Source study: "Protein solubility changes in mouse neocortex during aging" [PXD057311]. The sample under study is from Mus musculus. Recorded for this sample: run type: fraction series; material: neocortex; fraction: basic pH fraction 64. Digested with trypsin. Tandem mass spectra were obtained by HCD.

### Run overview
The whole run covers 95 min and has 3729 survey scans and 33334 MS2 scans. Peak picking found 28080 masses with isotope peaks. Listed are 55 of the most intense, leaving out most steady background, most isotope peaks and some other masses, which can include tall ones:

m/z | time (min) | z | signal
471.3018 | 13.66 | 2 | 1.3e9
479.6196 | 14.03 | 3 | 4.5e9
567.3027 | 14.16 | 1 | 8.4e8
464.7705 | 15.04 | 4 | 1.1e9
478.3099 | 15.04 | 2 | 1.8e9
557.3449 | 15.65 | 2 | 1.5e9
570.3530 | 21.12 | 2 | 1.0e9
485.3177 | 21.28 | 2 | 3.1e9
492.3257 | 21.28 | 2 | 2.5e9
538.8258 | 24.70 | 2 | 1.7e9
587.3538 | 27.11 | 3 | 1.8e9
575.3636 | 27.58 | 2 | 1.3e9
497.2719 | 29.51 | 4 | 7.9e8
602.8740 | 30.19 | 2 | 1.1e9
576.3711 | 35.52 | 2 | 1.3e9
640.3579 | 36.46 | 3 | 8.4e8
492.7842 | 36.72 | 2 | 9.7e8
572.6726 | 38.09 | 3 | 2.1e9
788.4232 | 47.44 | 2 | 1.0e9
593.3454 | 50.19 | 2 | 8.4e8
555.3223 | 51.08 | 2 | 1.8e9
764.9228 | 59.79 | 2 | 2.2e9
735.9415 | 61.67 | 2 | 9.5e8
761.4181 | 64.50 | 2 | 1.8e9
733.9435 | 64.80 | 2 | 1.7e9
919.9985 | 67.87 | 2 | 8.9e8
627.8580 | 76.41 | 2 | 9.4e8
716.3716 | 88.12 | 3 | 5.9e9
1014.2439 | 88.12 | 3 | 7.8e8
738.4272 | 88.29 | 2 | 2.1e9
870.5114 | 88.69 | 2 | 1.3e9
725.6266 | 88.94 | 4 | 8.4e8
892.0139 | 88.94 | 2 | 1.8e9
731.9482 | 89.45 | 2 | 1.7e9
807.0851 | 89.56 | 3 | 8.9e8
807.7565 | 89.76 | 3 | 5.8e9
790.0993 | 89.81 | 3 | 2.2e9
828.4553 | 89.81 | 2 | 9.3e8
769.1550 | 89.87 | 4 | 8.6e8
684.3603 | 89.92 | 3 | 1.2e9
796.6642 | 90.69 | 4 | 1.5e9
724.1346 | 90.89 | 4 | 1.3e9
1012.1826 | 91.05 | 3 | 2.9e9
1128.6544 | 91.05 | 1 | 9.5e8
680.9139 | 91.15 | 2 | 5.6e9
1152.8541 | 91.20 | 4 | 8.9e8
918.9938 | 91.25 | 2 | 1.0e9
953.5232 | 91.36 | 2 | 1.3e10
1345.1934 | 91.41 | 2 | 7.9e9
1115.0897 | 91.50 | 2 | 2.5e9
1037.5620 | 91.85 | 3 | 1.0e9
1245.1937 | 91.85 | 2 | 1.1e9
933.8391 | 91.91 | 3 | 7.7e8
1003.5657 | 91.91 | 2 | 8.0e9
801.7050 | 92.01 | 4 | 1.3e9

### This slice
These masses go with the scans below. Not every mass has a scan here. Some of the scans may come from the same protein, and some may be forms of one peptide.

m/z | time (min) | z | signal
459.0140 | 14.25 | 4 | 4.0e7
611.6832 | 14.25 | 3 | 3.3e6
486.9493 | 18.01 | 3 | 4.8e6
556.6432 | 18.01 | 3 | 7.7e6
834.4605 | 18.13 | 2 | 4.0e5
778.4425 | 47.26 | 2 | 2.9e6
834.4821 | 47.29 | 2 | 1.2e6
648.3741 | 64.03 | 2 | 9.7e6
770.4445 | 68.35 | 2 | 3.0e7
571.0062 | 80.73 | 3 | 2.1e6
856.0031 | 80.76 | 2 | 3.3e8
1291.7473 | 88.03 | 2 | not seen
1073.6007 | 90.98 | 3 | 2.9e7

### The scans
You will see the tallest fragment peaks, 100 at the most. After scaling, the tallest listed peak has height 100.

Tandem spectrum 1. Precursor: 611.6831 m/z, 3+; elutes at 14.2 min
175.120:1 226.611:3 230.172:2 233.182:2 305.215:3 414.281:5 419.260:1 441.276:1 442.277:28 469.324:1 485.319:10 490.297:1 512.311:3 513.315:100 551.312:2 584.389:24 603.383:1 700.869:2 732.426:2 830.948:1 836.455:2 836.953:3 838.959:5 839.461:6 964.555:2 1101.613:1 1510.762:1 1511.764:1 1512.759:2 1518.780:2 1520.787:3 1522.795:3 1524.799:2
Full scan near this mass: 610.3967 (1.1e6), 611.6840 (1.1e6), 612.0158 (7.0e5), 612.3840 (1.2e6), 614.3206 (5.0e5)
Top candidate: [TMTpro]-NALEHGGQDRK[TMTpro]
P(correct): 90%
Identified fragments: 305.215: tag ion | 419.260: b1 | 490.297: b2 | 551.312: y7²⁺ | 603.383: b3 | 732.426: b4 | 964.555: y6 | 1101.613: y7

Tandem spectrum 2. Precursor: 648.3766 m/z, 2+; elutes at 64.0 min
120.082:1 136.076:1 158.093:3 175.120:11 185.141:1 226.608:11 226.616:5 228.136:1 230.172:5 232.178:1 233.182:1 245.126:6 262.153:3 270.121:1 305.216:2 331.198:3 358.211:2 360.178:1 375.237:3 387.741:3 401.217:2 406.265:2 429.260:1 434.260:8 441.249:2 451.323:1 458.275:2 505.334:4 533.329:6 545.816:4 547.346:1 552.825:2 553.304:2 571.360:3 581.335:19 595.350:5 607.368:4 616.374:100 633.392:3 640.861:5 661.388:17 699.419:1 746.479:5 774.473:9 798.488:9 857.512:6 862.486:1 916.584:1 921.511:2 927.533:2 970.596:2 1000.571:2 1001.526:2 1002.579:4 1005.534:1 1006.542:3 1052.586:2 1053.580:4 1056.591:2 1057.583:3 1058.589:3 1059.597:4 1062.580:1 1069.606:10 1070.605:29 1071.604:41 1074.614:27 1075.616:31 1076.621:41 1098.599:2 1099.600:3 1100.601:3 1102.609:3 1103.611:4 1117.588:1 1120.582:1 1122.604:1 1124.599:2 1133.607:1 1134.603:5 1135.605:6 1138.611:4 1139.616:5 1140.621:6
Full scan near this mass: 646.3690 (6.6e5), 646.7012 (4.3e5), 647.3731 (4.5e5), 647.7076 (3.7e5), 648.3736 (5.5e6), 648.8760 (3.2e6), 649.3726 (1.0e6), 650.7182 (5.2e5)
Top candidate: [TMTpro]-EVQLM[Oxidation]LSR
P(correct): 99%
Identified fragments: 158.093: y1-NH3 | 175.120: y1 | 245.126: y2-NH3 | 262.153: y2 | 305.216: tag ion | 358.211: y3-NH3 | 375.237: y3 | 406.265: a1 | 434.260: b1 | 458.275: y4-CH4SO | 505.334: a2 | 533.329: b2 | 571.360: y5-CH4SO | 616.374: precursor-CH4SO²⁺ | 633.392: a3 | 661.388: b3 | 699.419: y6-CH4SO | 746.479: a4 | 774.473: b4 | 798.488: y7-CH4SO | 857.512: b5-CH4SO | 862.486: y7 | 921.511: b5 | 970.596: b6-CH4SO | 1103.611: b7-H2O

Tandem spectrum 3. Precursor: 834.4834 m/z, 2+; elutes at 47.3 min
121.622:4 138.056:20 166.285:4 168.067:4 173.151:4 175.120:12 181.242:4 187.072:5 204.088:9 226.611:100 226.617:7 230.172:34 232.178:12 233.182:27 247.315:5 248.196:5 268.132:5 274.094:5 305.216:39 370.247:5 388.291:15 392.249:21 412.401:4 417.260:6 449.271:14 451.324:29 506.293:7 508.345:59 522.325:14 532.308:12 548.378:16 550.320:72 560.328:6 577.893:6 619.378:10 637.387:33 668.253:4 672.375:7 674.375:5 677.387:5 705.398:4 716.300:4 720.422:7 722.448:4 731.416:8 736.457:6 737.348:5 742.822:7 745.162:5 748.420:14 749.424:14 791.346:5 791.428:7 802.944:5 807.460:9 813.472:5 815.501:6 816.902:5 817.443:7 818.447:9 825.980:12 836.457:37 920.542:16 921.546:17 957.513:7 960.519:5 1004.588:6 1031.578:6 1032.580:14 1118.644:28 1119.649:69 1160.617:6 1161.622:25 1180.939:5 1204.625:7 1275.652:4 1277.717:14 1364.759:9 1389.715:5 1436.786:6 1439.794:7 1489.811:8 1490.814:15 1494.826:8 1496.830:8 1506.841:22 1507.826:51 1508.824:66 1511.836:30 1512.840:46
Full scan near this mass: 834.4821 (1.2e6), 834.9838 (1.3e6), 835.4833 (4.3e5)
Top candidate: [TMTpro]-SGTPTSPVEGK[TMTpro]
P(correct): 99%
Identified fragments: 305.216: tag ion | 392.249: b1 | 417.260: y5²⁺ | 449.271: b2 | 451.324: y1 | 508.345: y2 | 522.325: a3 | 532.308: b3-H2O | 550.320: b3 | 619.378: y3-H2O | 637.387: y3 | 720.422: a5 | 736.457: y4 | 748.420: b5 | 815.501: y5-H2O | 817.443: b6-H2O | 920.542: y6 | 921.546: y6 isotope | 1031.578: b8 | 1118.644: y8 | 1160.617: b9

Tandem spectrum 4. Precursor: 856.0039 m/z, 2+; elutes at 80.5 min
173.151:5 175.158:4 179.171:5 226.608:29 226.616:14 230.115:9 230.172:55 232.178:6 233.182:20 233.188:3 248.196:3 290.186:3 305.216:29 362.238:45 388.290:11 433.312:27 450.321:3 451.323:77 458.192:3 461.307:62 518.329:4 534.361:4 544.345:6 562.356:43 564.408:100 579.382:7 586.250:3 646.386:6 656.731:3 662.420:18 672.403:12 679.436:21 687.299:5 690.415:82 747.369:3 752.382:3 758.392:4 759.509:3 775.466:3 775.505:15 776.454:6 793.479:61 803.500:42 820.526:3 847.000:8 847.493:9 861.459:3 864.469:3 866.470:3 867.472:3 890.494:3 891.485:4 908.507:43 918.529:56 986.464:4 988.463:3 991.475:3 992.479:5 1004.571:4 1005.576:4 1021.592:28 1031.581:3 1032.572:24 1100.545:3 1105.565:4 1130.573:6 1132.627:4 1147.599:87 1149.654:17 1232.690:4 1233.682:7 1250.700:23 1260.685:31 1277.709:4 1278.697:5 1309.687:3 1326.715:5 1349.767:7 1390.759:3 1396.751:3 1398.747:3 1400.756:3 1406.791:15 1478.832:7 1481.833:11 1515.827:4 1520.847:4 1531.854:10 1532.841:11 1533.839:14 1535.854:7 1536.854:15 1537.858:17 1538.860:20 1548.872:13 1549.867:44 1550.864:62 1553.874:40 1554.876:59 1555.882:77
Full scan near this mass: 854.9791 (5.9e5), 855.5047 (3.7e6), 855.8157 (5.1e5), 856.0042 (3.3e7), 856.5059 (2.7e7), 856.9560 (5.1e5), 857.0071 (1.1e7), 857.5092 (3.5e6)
Top candidate: [TMTpro]-GVTQIDNDLK[TMTpro]
P(correct): 99%
Identified fragments: 230.115: internal-TQ | 305.216: tag ion | 362.238: b1 | 433.312: a2 | 451.323: y1 | 458.192: internal-IDND | 461.307: b2 | 534.361: a3 | 544.345: b3-H2O | 562.356: b3 | 564.408: y2 | 662.420: a4 | 672.403: b4-H2O | 679.436: y3 | 690.415: b4 | 775.466: y4-H2O | 775.505: a5 | 776.454: y4-NH3 | 793.479: y4 | 803.500: b5 | 847.000: precursor-H2O²⁺ | 847.493: precursor-NH3²⁺ | 890.494: y5-H2O | 891.485: y5-NH3 | 908.507: y5 | 918.529: b6 | 1004.571: y6-NH3 | 1005.576: y6-NH3 isotope | 1021.592: y6 | 1032.572: b7 | 1130.573: b8-NH3 | 1132.627: y7-NH3 | 1147.599: b8 | 1149.654: y7 | 1232.690: y8-H2O | 1233.682: y8-NH3 | 1250.700: y8 | 1260.685: b9 | 1349.767: y9

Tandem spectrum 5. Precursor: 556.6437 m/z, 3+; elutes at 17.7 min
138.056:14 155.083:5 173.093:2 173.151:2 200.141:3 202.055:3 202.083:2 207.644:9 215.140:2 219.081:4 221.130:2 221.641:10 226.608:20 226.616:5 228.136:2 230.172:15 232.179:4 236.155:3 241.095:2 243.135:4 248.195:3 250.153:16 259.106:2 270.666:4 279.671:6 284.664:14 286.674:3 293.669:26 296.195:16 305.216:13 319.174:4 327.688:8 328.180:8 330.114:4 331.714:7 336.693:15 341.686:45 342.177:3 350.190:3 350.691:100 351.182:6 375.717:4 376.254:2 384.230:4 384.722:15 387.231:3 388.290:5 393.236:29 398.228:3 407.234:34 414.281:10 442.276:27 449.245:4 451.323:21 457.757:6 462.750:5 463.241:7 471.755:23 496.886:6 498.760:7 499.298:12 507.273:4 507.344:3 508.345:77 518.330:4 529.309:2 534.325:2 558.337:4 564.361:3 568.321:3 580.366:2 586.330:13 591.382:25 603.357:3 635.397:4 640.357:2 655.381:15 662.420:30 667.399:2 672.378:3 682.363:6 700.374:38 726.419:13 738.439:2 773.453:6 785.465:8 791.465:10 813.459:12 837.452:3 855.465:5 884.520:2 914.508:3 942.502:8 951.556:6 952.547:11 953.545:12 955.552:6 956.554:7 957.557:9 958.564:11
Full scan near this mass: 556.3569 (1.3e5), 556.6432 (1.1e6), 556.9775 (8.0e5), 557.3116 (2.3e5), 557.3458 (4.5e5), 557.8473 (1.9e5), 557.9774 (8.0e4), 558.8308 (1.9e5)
Top candidate: [TMTpro]-HGSNLEAM[Oxidation]GK[TMTpro]
P(correct): 99%
Identified fragments: 200.141: internal-NL-CO | 202.083: internal-SN | 215.140: internal-LE-CO | 219.081: internal-AM[Oxidation] | 221.641: b1²⁺ | 228.136: internal-NL | 241.095: internal-GSN-H2O | 243.135: internal-LE | 250.153: b2²⁺ | 259.106: internal-GSN | 284.664: b3-H2O²⁺ | 293.669: b3²⁺ | 305.216: tag ion | 341.686: b4-H2O²⁺ | 342.177: b4-NH3²⁺ | 350.691: b4²⁺ | 398.228: b5-H2O²⁺ | 407.234: b5²⁺ | 414.281: a1 | 442.276: b1 | 451.323: y1 | 462.750: b6-H2O²⁺ | 463.241: b6-NH3²⁺ | 471.755: b6²⁺ | 498.760: b7-NH3²⁺ | 499.298: b2 | 507.273: b7²⁺ | 508.345: y2 | 558.337: a3 | 568.321: b3-H2O | 586.330: b3 | 591.382: y3-CH4SO | 655.381: y3 | 662.420: y4-CH4SO | 672.378: a4 | 682.363: b4-H2O | 700.374: b4 | 726.419: y4 | 785.465: a5 | 791.465: y5-CH4SO | 813.459: b5 | 837.452: y5-H2O | 855.465: y5 | 914.508: a6 | 942.502: b6

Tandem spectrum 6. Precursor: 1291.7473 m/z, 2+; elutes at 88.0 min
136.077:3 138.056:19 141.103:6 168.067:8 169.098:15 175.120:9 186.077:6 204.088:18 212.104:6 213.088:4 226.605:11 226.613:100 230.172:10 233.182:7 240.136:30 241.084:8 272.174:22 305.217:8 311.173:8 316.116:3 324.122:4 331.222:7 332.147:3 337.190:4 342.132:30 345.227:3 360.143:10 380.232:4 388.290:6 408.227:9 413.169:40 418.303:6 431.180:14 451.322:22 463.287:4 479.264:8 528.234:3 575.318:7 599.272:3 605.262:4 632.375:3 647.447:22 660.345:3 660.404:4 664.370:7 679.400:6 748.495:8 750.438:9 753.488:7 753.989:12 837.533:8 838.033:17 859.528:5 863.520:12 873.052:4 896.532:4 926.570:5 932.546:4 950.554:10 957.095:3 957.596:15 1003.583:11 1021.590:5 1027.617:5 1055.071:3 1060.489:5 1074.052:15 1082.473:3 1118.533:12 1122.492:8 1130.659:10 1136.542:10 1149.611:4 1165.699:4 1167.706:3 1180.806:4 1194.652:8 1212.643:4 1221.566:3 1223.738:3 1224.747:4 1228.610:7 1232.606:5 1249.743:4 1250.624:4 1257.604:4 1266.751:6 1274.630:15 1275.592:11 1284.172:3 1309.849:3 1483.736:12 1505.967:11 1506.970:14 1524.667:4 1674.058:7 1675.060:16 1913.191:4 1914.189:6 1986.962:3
Top candidate: [Acetyl]-SETAPAAPAAPAPVEK[TMTpro]TPVK[TMTpro]
P(correct): 99%
Identified fragments: 240.136: internal-APA | 241.084: b2-H2O | 305.217: tag ion | 311.173: internal-APAA | 332.147: a3 | 337.190: internal-PAAP | 342.132: b3-H2O | 360.143: b3 | 408.227: internal-PAAPA | 413.169: b4-H2O | 431.180: b4 | 451.322: y1 | 479.264: internal-PAAPAA | 528.234: b5 | 599.272: b6 | 647.447: y3 | 748.495: y4 | 837.533: y10²⁺ | 859.528: internal-PVEK[TMTpro]T | 873.052: y11²⁺ | 926.570: internal-PAPVEK[TMTpro] | 957.095: y13²⁺ | 1180.806: y5 | 1309.849: y6 | 1505.967: y8 | 1506.970: y8 isotope | 1674.058: y10 | 1913.191: y13 | 1914.189: y13 isotope

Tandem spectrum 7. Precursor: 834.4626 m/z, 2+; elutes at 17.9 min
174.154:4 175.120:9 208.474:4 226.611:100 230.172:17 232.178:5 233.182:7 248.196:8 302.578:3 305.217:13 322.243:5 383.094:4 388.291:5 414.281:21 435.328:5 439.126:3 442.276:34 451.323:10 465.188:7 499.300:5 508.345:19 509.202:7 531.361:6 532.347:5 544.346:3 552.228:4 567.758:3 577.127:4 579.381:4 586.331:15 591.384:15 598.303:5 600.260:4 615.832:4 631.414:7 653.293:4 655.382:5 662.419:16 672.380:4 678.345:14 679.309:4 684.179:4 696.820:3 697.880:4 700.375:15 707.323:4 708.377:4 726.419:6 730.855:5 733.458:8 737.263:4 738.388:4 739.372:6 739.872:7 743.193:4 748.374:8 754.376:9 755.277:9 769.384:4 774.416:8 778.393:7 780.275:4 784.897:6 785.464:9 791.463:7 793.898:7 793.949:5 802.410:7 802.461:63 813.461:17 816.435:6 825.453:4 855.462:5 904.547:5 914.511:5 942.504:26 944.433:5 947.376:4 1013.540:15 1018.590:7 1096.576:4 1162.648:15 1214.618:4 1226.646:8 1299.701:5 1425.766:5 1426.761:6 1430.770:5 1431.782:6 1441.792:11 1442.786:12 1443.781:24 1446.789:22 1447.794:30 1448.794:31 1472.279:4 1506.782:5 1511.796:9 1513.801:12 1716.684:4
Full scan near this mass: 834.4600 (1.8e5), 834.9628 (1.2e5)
The same neutral mass as scan 5, at another charge and at about the same time. Recurring here: that scan's b4, b5, b6, y1, y2, y3, y4 and y5.
Top candidate: [TMTpro]-HGSNLEAM[Oxidation]GK[TMTpro]
P(correct): 99%
Identified fragments: 305.217: tag ion | 414.281: a1 | 442.276: b1 | 451.323: y1 | 499.300: b2 | 508.345: y2 | 586.331: b3 | 591.384: y3-CH4SO | 655.382: y3 | 662.419: y4-CH4SO | 672.380: a4 | 700.375: b4 | 726.419: y4 | 785.464: a5 | 791.463: y5-CH4SO | 802.461: precursor-CH4SO²⁺ | 813.461: b5 | 825.453: precursor-H2O²⁺ | 855.462: y5 | 904.547: y6-CH4SO | 914.511: a6 | 942.504: b6 | 1013.540: b7 | 1018.590: y7-CH4SO | 1096.576: b8-CH4SO | 1162.648: y9-CH4SO | 1226.646: y9

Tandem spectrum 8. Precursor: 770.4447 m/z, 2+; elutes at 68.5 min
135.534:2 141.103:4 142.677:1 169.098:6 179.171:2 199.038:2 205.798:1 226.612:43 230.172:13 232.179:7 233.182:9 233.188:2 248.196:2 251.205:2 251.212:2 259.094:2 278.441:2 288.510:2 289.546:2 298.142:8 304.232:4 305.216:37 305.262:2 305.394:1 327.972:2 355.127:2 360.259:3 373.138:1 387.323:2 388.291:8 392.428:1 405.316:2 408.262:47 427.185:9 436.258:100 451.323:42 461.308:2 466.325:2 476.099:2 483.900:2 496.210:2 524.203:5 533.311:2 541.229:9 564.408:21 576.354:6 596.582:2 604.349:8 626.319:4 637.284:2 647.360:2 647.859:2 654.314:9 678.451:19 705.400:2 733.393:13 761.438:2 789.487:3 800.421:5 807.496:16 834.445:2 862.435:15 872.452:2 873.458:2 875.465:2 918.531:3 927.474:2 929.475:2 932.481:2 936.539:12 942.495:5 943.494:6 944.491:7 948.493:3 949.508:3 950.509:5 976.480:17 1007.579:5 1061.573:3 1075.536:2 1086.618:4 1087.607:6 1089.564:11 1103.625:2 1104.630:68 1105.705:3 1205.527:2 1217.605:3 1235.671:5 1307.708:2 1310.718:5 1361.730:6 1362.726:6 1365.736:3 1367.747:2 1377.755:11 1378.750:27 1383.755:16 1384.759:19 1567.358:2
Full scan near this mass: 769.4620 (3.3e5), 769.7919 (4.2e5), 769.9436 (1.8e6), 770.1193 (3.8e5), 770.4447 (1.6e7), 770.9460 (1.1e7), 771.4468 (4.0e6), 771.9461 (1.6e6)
Top candidate: [TMTpro]-MPAEENLK[TMTpro]
P(correct): 99%
Identified fragments: 141.103: internal-PA-CO | 169.098: internal-PA | 259.094: internal-EE | 298.142: internal-PAE | 305.216: tag ion | 355.127: internal-EEN-H2O | 373.138: internal-EEN | 408.262: a1 | 427.185: internal-PAEE | 436.258: b1 | 451.323: y1 | 533.311: b2 | 541.229: internal-PAEEN | 564.408: y2 | 576.354: a3 | 604.349: b3 | 654.314: internal-PAEENL | 678.451: y3 | 705.400: a4 | 733.393: b4 | 761.438: precursor-H2O²⁺ | 789.487: y4-H2O | 807.496: y4 | 834.445: a5 | 862.435: b5 | 918.531: y5-H2O | 936.539: y5 | 976.480: b6 | 1007.579: y6 | 1061.573: a7 | 1086.618: y7-H2O | 1087.607: y7-NH3 | 1089.564: b7 | 1104.630: y7

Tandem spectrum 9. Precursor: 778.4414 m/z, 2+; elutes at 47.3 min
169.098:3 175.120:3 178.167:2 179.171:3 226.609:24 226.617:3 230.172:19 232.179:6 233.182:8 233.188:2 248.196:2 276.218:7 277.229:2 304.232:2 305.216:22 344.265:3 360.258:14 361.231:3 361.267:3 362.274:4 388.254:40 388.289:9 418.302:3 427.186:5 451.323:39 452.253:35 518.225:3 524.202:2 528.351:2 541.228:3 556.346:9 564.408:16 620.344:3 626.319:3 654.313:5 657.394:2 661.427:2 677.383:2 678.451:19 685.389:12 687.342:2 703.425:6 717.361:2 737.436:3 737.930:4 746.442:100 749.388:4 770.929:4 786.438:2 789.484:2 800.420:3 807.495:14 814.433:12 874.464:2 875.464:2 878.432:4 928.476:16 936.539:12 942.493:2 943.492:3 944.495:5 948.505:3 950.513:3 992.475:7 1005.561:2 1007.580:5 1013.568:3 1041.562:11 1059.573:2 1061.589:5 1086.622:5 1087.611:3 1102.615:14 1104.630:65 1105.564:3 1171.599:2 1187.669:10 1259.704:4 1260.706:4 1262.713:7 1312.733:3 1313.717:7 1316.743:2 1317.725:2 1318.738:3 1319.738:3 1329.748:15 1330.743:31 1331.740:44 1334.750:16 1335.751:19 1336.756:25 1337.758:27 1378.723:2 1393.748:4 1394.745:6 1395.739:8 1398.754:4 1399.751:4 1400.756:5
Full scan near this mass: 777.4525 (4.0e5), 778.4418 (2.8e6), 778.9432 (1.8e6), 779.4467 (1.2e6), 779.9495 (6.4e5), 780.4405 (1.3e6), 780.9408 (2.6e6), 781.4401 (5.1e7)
Compared with scan 8, the neutral mass is about 15.99 Da heavier. Shared peaks include that scan's y1, y2, y3, y4, y5, y6 and y7. Moved by the same mass: that scan's b1 to 452.253, b3 to 620.344, b4 to 749.388, b5 to 878.432, b6 to 992.475.
Top candidate: [TMTpro]-M[Oxidation]PAEENLK[TMTpro]
P(correct): 99%
Identified fragments: 305.216: tag ion | 427.186: internal-PAEE | 451.323: y1 | 452.253: b1 | 541.228: internal-PAEEN | 556.346: b3-CH4SO | 564.408: y2 | 620.344: b3 | 654.313: internal-PAEENL | 661.427: y3-NH3 | 678.451: y3 | 685.389: b4-CH4SO | 746.442: precursor-CH4SO²⁺ | 749.388: b4 | 789.484: y4-H2O | 807.495: y4 | 814.433: b5-CH4SO | 878.432: b5 | 928.476: b6-CH4SO | 936.539: y5 | 992.475: b6 | 1007.580: y6 | 1041.562: b7-CH4SO | 1086.622: y7-H2O | 1087.611: y7-NH3 | 1104.630: y7 | 1105.564: b7

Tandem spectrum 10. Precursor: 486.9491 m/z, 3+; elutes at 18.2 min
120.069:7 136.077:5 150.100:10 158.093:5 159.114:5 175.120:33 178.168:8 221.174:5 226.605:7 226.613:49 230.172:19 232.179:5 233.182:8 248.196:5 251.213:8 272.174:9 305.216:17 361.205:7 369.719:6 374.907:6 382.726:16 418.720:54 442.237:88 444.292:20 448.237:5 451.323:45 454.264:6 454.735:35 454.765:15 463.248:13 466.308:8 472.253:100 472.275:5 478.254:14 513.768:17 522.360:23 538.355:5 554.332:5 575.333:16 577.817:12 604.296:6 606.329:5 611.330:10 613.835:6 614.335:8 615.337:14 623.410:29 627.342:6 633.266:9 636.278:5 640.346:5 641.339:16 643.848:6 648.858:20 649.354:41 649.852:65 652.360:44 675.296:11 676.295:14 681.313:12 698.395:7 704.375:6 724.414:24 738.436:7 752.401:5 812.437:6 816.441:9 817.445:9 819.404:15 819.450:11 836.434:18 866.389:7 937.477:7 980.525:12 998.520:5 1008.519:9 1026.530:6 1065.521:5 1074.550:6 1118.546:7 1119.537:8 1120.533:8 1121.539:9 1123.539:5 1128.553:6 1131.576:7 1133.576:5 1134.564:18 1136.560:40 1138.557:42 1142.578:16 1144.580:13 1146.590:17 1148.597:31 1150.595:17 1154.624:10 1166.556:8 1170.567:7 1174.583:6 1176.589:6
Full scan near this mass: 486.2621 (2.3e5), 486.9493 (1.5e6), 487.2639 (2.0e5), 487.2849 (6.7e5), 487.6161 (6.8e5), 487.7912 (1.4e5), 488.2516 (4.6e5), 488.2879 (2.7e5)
Top candidate: [TMTpro]-RMEDTAK[TMTpro]
P(correct): 99%
Identified fragments: 305.216: tag ion | 361.205: b3²⁺ | 369.719: y4²⁺ | 418.720: b4²⁺ | 451.323: y1 | 522.360: y2 | 575.333: b2-NH3 | 623.410: y3 | 704.375: b3-NH3 | 738.436: y4 | 819.404: b4-NH3 | 836.434: b4 | 937.477: b5 | 980.525: a6 | 998.520: y6 | 1008.519: b6

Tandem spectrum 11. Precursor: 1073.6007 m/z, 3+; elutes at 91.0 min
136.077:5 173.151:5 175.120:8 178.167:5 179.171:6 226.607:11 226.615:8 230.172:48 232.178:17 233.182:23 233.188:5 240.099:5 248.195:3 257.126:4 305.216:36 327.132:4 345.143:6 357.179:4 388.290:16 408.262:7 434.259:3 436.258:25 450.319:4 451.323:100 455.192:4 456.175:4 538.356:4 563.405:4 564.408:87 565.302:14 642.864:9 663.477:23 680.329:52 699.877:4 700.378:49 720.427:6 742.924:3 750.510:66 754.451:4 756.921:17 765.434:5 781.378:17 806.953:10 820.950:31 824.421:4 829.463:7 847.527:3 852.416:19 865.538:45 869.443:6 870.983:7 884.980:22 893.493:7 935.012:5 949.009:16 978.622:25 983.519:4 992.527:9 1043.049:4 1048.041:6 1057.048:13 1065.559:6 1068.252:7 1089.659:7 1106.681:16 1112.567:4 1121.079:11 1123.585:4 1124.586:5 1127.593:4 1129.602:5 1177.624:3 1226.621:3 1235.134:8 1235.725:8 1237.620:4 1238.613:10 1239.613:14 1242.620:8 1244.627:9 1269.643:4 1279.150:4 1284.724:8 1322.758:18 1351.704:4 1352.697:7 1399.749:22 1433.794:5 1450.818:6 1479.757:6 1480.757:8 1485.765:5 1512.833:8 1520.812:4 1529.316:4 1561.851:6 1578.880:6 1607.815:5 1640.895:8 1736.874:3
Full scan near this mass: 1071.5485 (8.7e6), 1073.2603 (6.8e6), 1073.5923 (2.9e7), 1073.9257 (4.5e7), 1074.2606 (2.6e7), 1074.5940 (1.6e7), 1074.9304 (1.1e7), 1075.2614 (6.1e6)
Top candidate: [TMTpro]-MEDTAK[TMTpro]DLQQQSEQLDSVLK[TMTpro]
P(correct): 90%
Identified fragments: 257.126: internal-QQ | 305.216: tag ion | 327.132: internal-QSE-H2O | 345.143: internal-QSE | 357.179: internal-DLQ | 408.262: a1 | 436.258: b1 | 451.323: y1 | 564.408: y2 | 565.302: b2 | 642.864: b6²⁺ | 663.477: y3 | 680.329: b3 | 700.378: b7²⁺ | 720.427: internal-DTAK[TMTpro] | 750.510: y4 | 756.921: b8²⁺ | 781.378: b4 | 820.950: b9²⁺ | 824.421: a5 | 847.527: y5-H2O | 852.416: b5 | 865.538: y5 | 884.980: b10²⁺ | 949.009: b11²⁺ | 978.622: y6 | 983.519: b12-H2O²⁺ | 992.527: b12²⁺ | 1048.041: b13-H2O²⁺ | 1057.048: b13²⁺ | 1089.659: y7-NH3 | 1106.681: y7 | 1112.567: b14-NH3²⁺ | 1121.079: b14²⁺ | 1177.624: b15²⁺ | 1226.621: b16-NH3²⁺ | 1235.134: b16²⁺ | 1235.725: y8 | 1269.643: b17-H2O²⁺ | 1284.724: b6 | 1322.758: y9 | 1399.749: b7 | 1433.794: y10-NH3 | 1450.818: y10 | 1512.833: b8 | 1561.851: y11-NH3 | 1578.880: y11 | 1640.895: b9

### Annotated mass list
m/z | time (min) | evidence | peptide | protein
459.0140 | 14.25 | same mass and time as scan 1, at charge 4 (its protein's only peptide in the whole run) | [TMTpro]-NALEHGGQDRK[TMTpro] | Ppp6r2 (rests on one peptide)
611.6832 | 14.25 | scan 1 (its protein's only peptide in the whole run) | [TMTpro]-NALEHGGQDRK[TMTpro] | Ppp6r2 (rests on one peptide)
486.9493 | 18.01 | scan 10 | [TMTpro]-RMEDTAK[TMTpro] | Snap47
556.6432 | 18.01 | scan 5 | [TMTpro]-HGSNLEAM[Oxidation]GK[TMTpro] | Acat2
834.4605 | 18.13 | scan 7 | [TMTpro]-HGSNLEAM[Oxidation]GK[TMTpro] | Acat2
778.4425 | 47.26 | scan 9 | [TMTpro]-M[Oxidation]PAEENLK[TMTpro] | Snap47
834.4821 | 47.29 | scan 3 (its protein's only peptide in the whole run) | [TMTpro]-SGTPTSPVEGK[TMTpro] | Rrp1b (rests on one peptide)
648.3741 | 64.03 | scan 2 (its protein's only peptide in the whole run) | [TMTpro]-EVQLM[Oxidation]LSR | Pitpnm2 (rests on one peptide)
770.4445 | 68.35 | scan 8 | [TMTpro]-MPAEENLK[TMTpro] | Snap47
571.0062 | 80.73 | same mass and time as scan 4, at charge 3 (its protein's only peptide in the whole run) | [TMTpro]-GVTQIDNDLK[TMTpro] | Atp6v1c1 (rests on one peptide)
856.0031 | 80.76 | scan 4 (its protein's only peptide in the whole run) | [TMTpro]-GVTQIDNDLK[TMTpro] | Atp6v1c1 (rests on one peptide)
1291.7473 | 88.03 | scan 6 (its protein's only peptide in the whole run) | [Acetyl]-SETAPAAPAAPAPVEK[TMTpro]TPVK[TMTpro] | H1-3 (rests on one peptide)
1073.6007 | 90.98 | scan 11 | [TMTpro]-MEDTAK[TMTpro]DLQQQSEQLDSVLK[TMTpro] | Snap47

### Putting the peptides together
- Scans 8, 9, 10 and 11: 3 peptides of Synaptosomal-associated protein 47 (Snap47, Q8R570). These scans cover residues 132-152 and 186-193 of its 413 residues.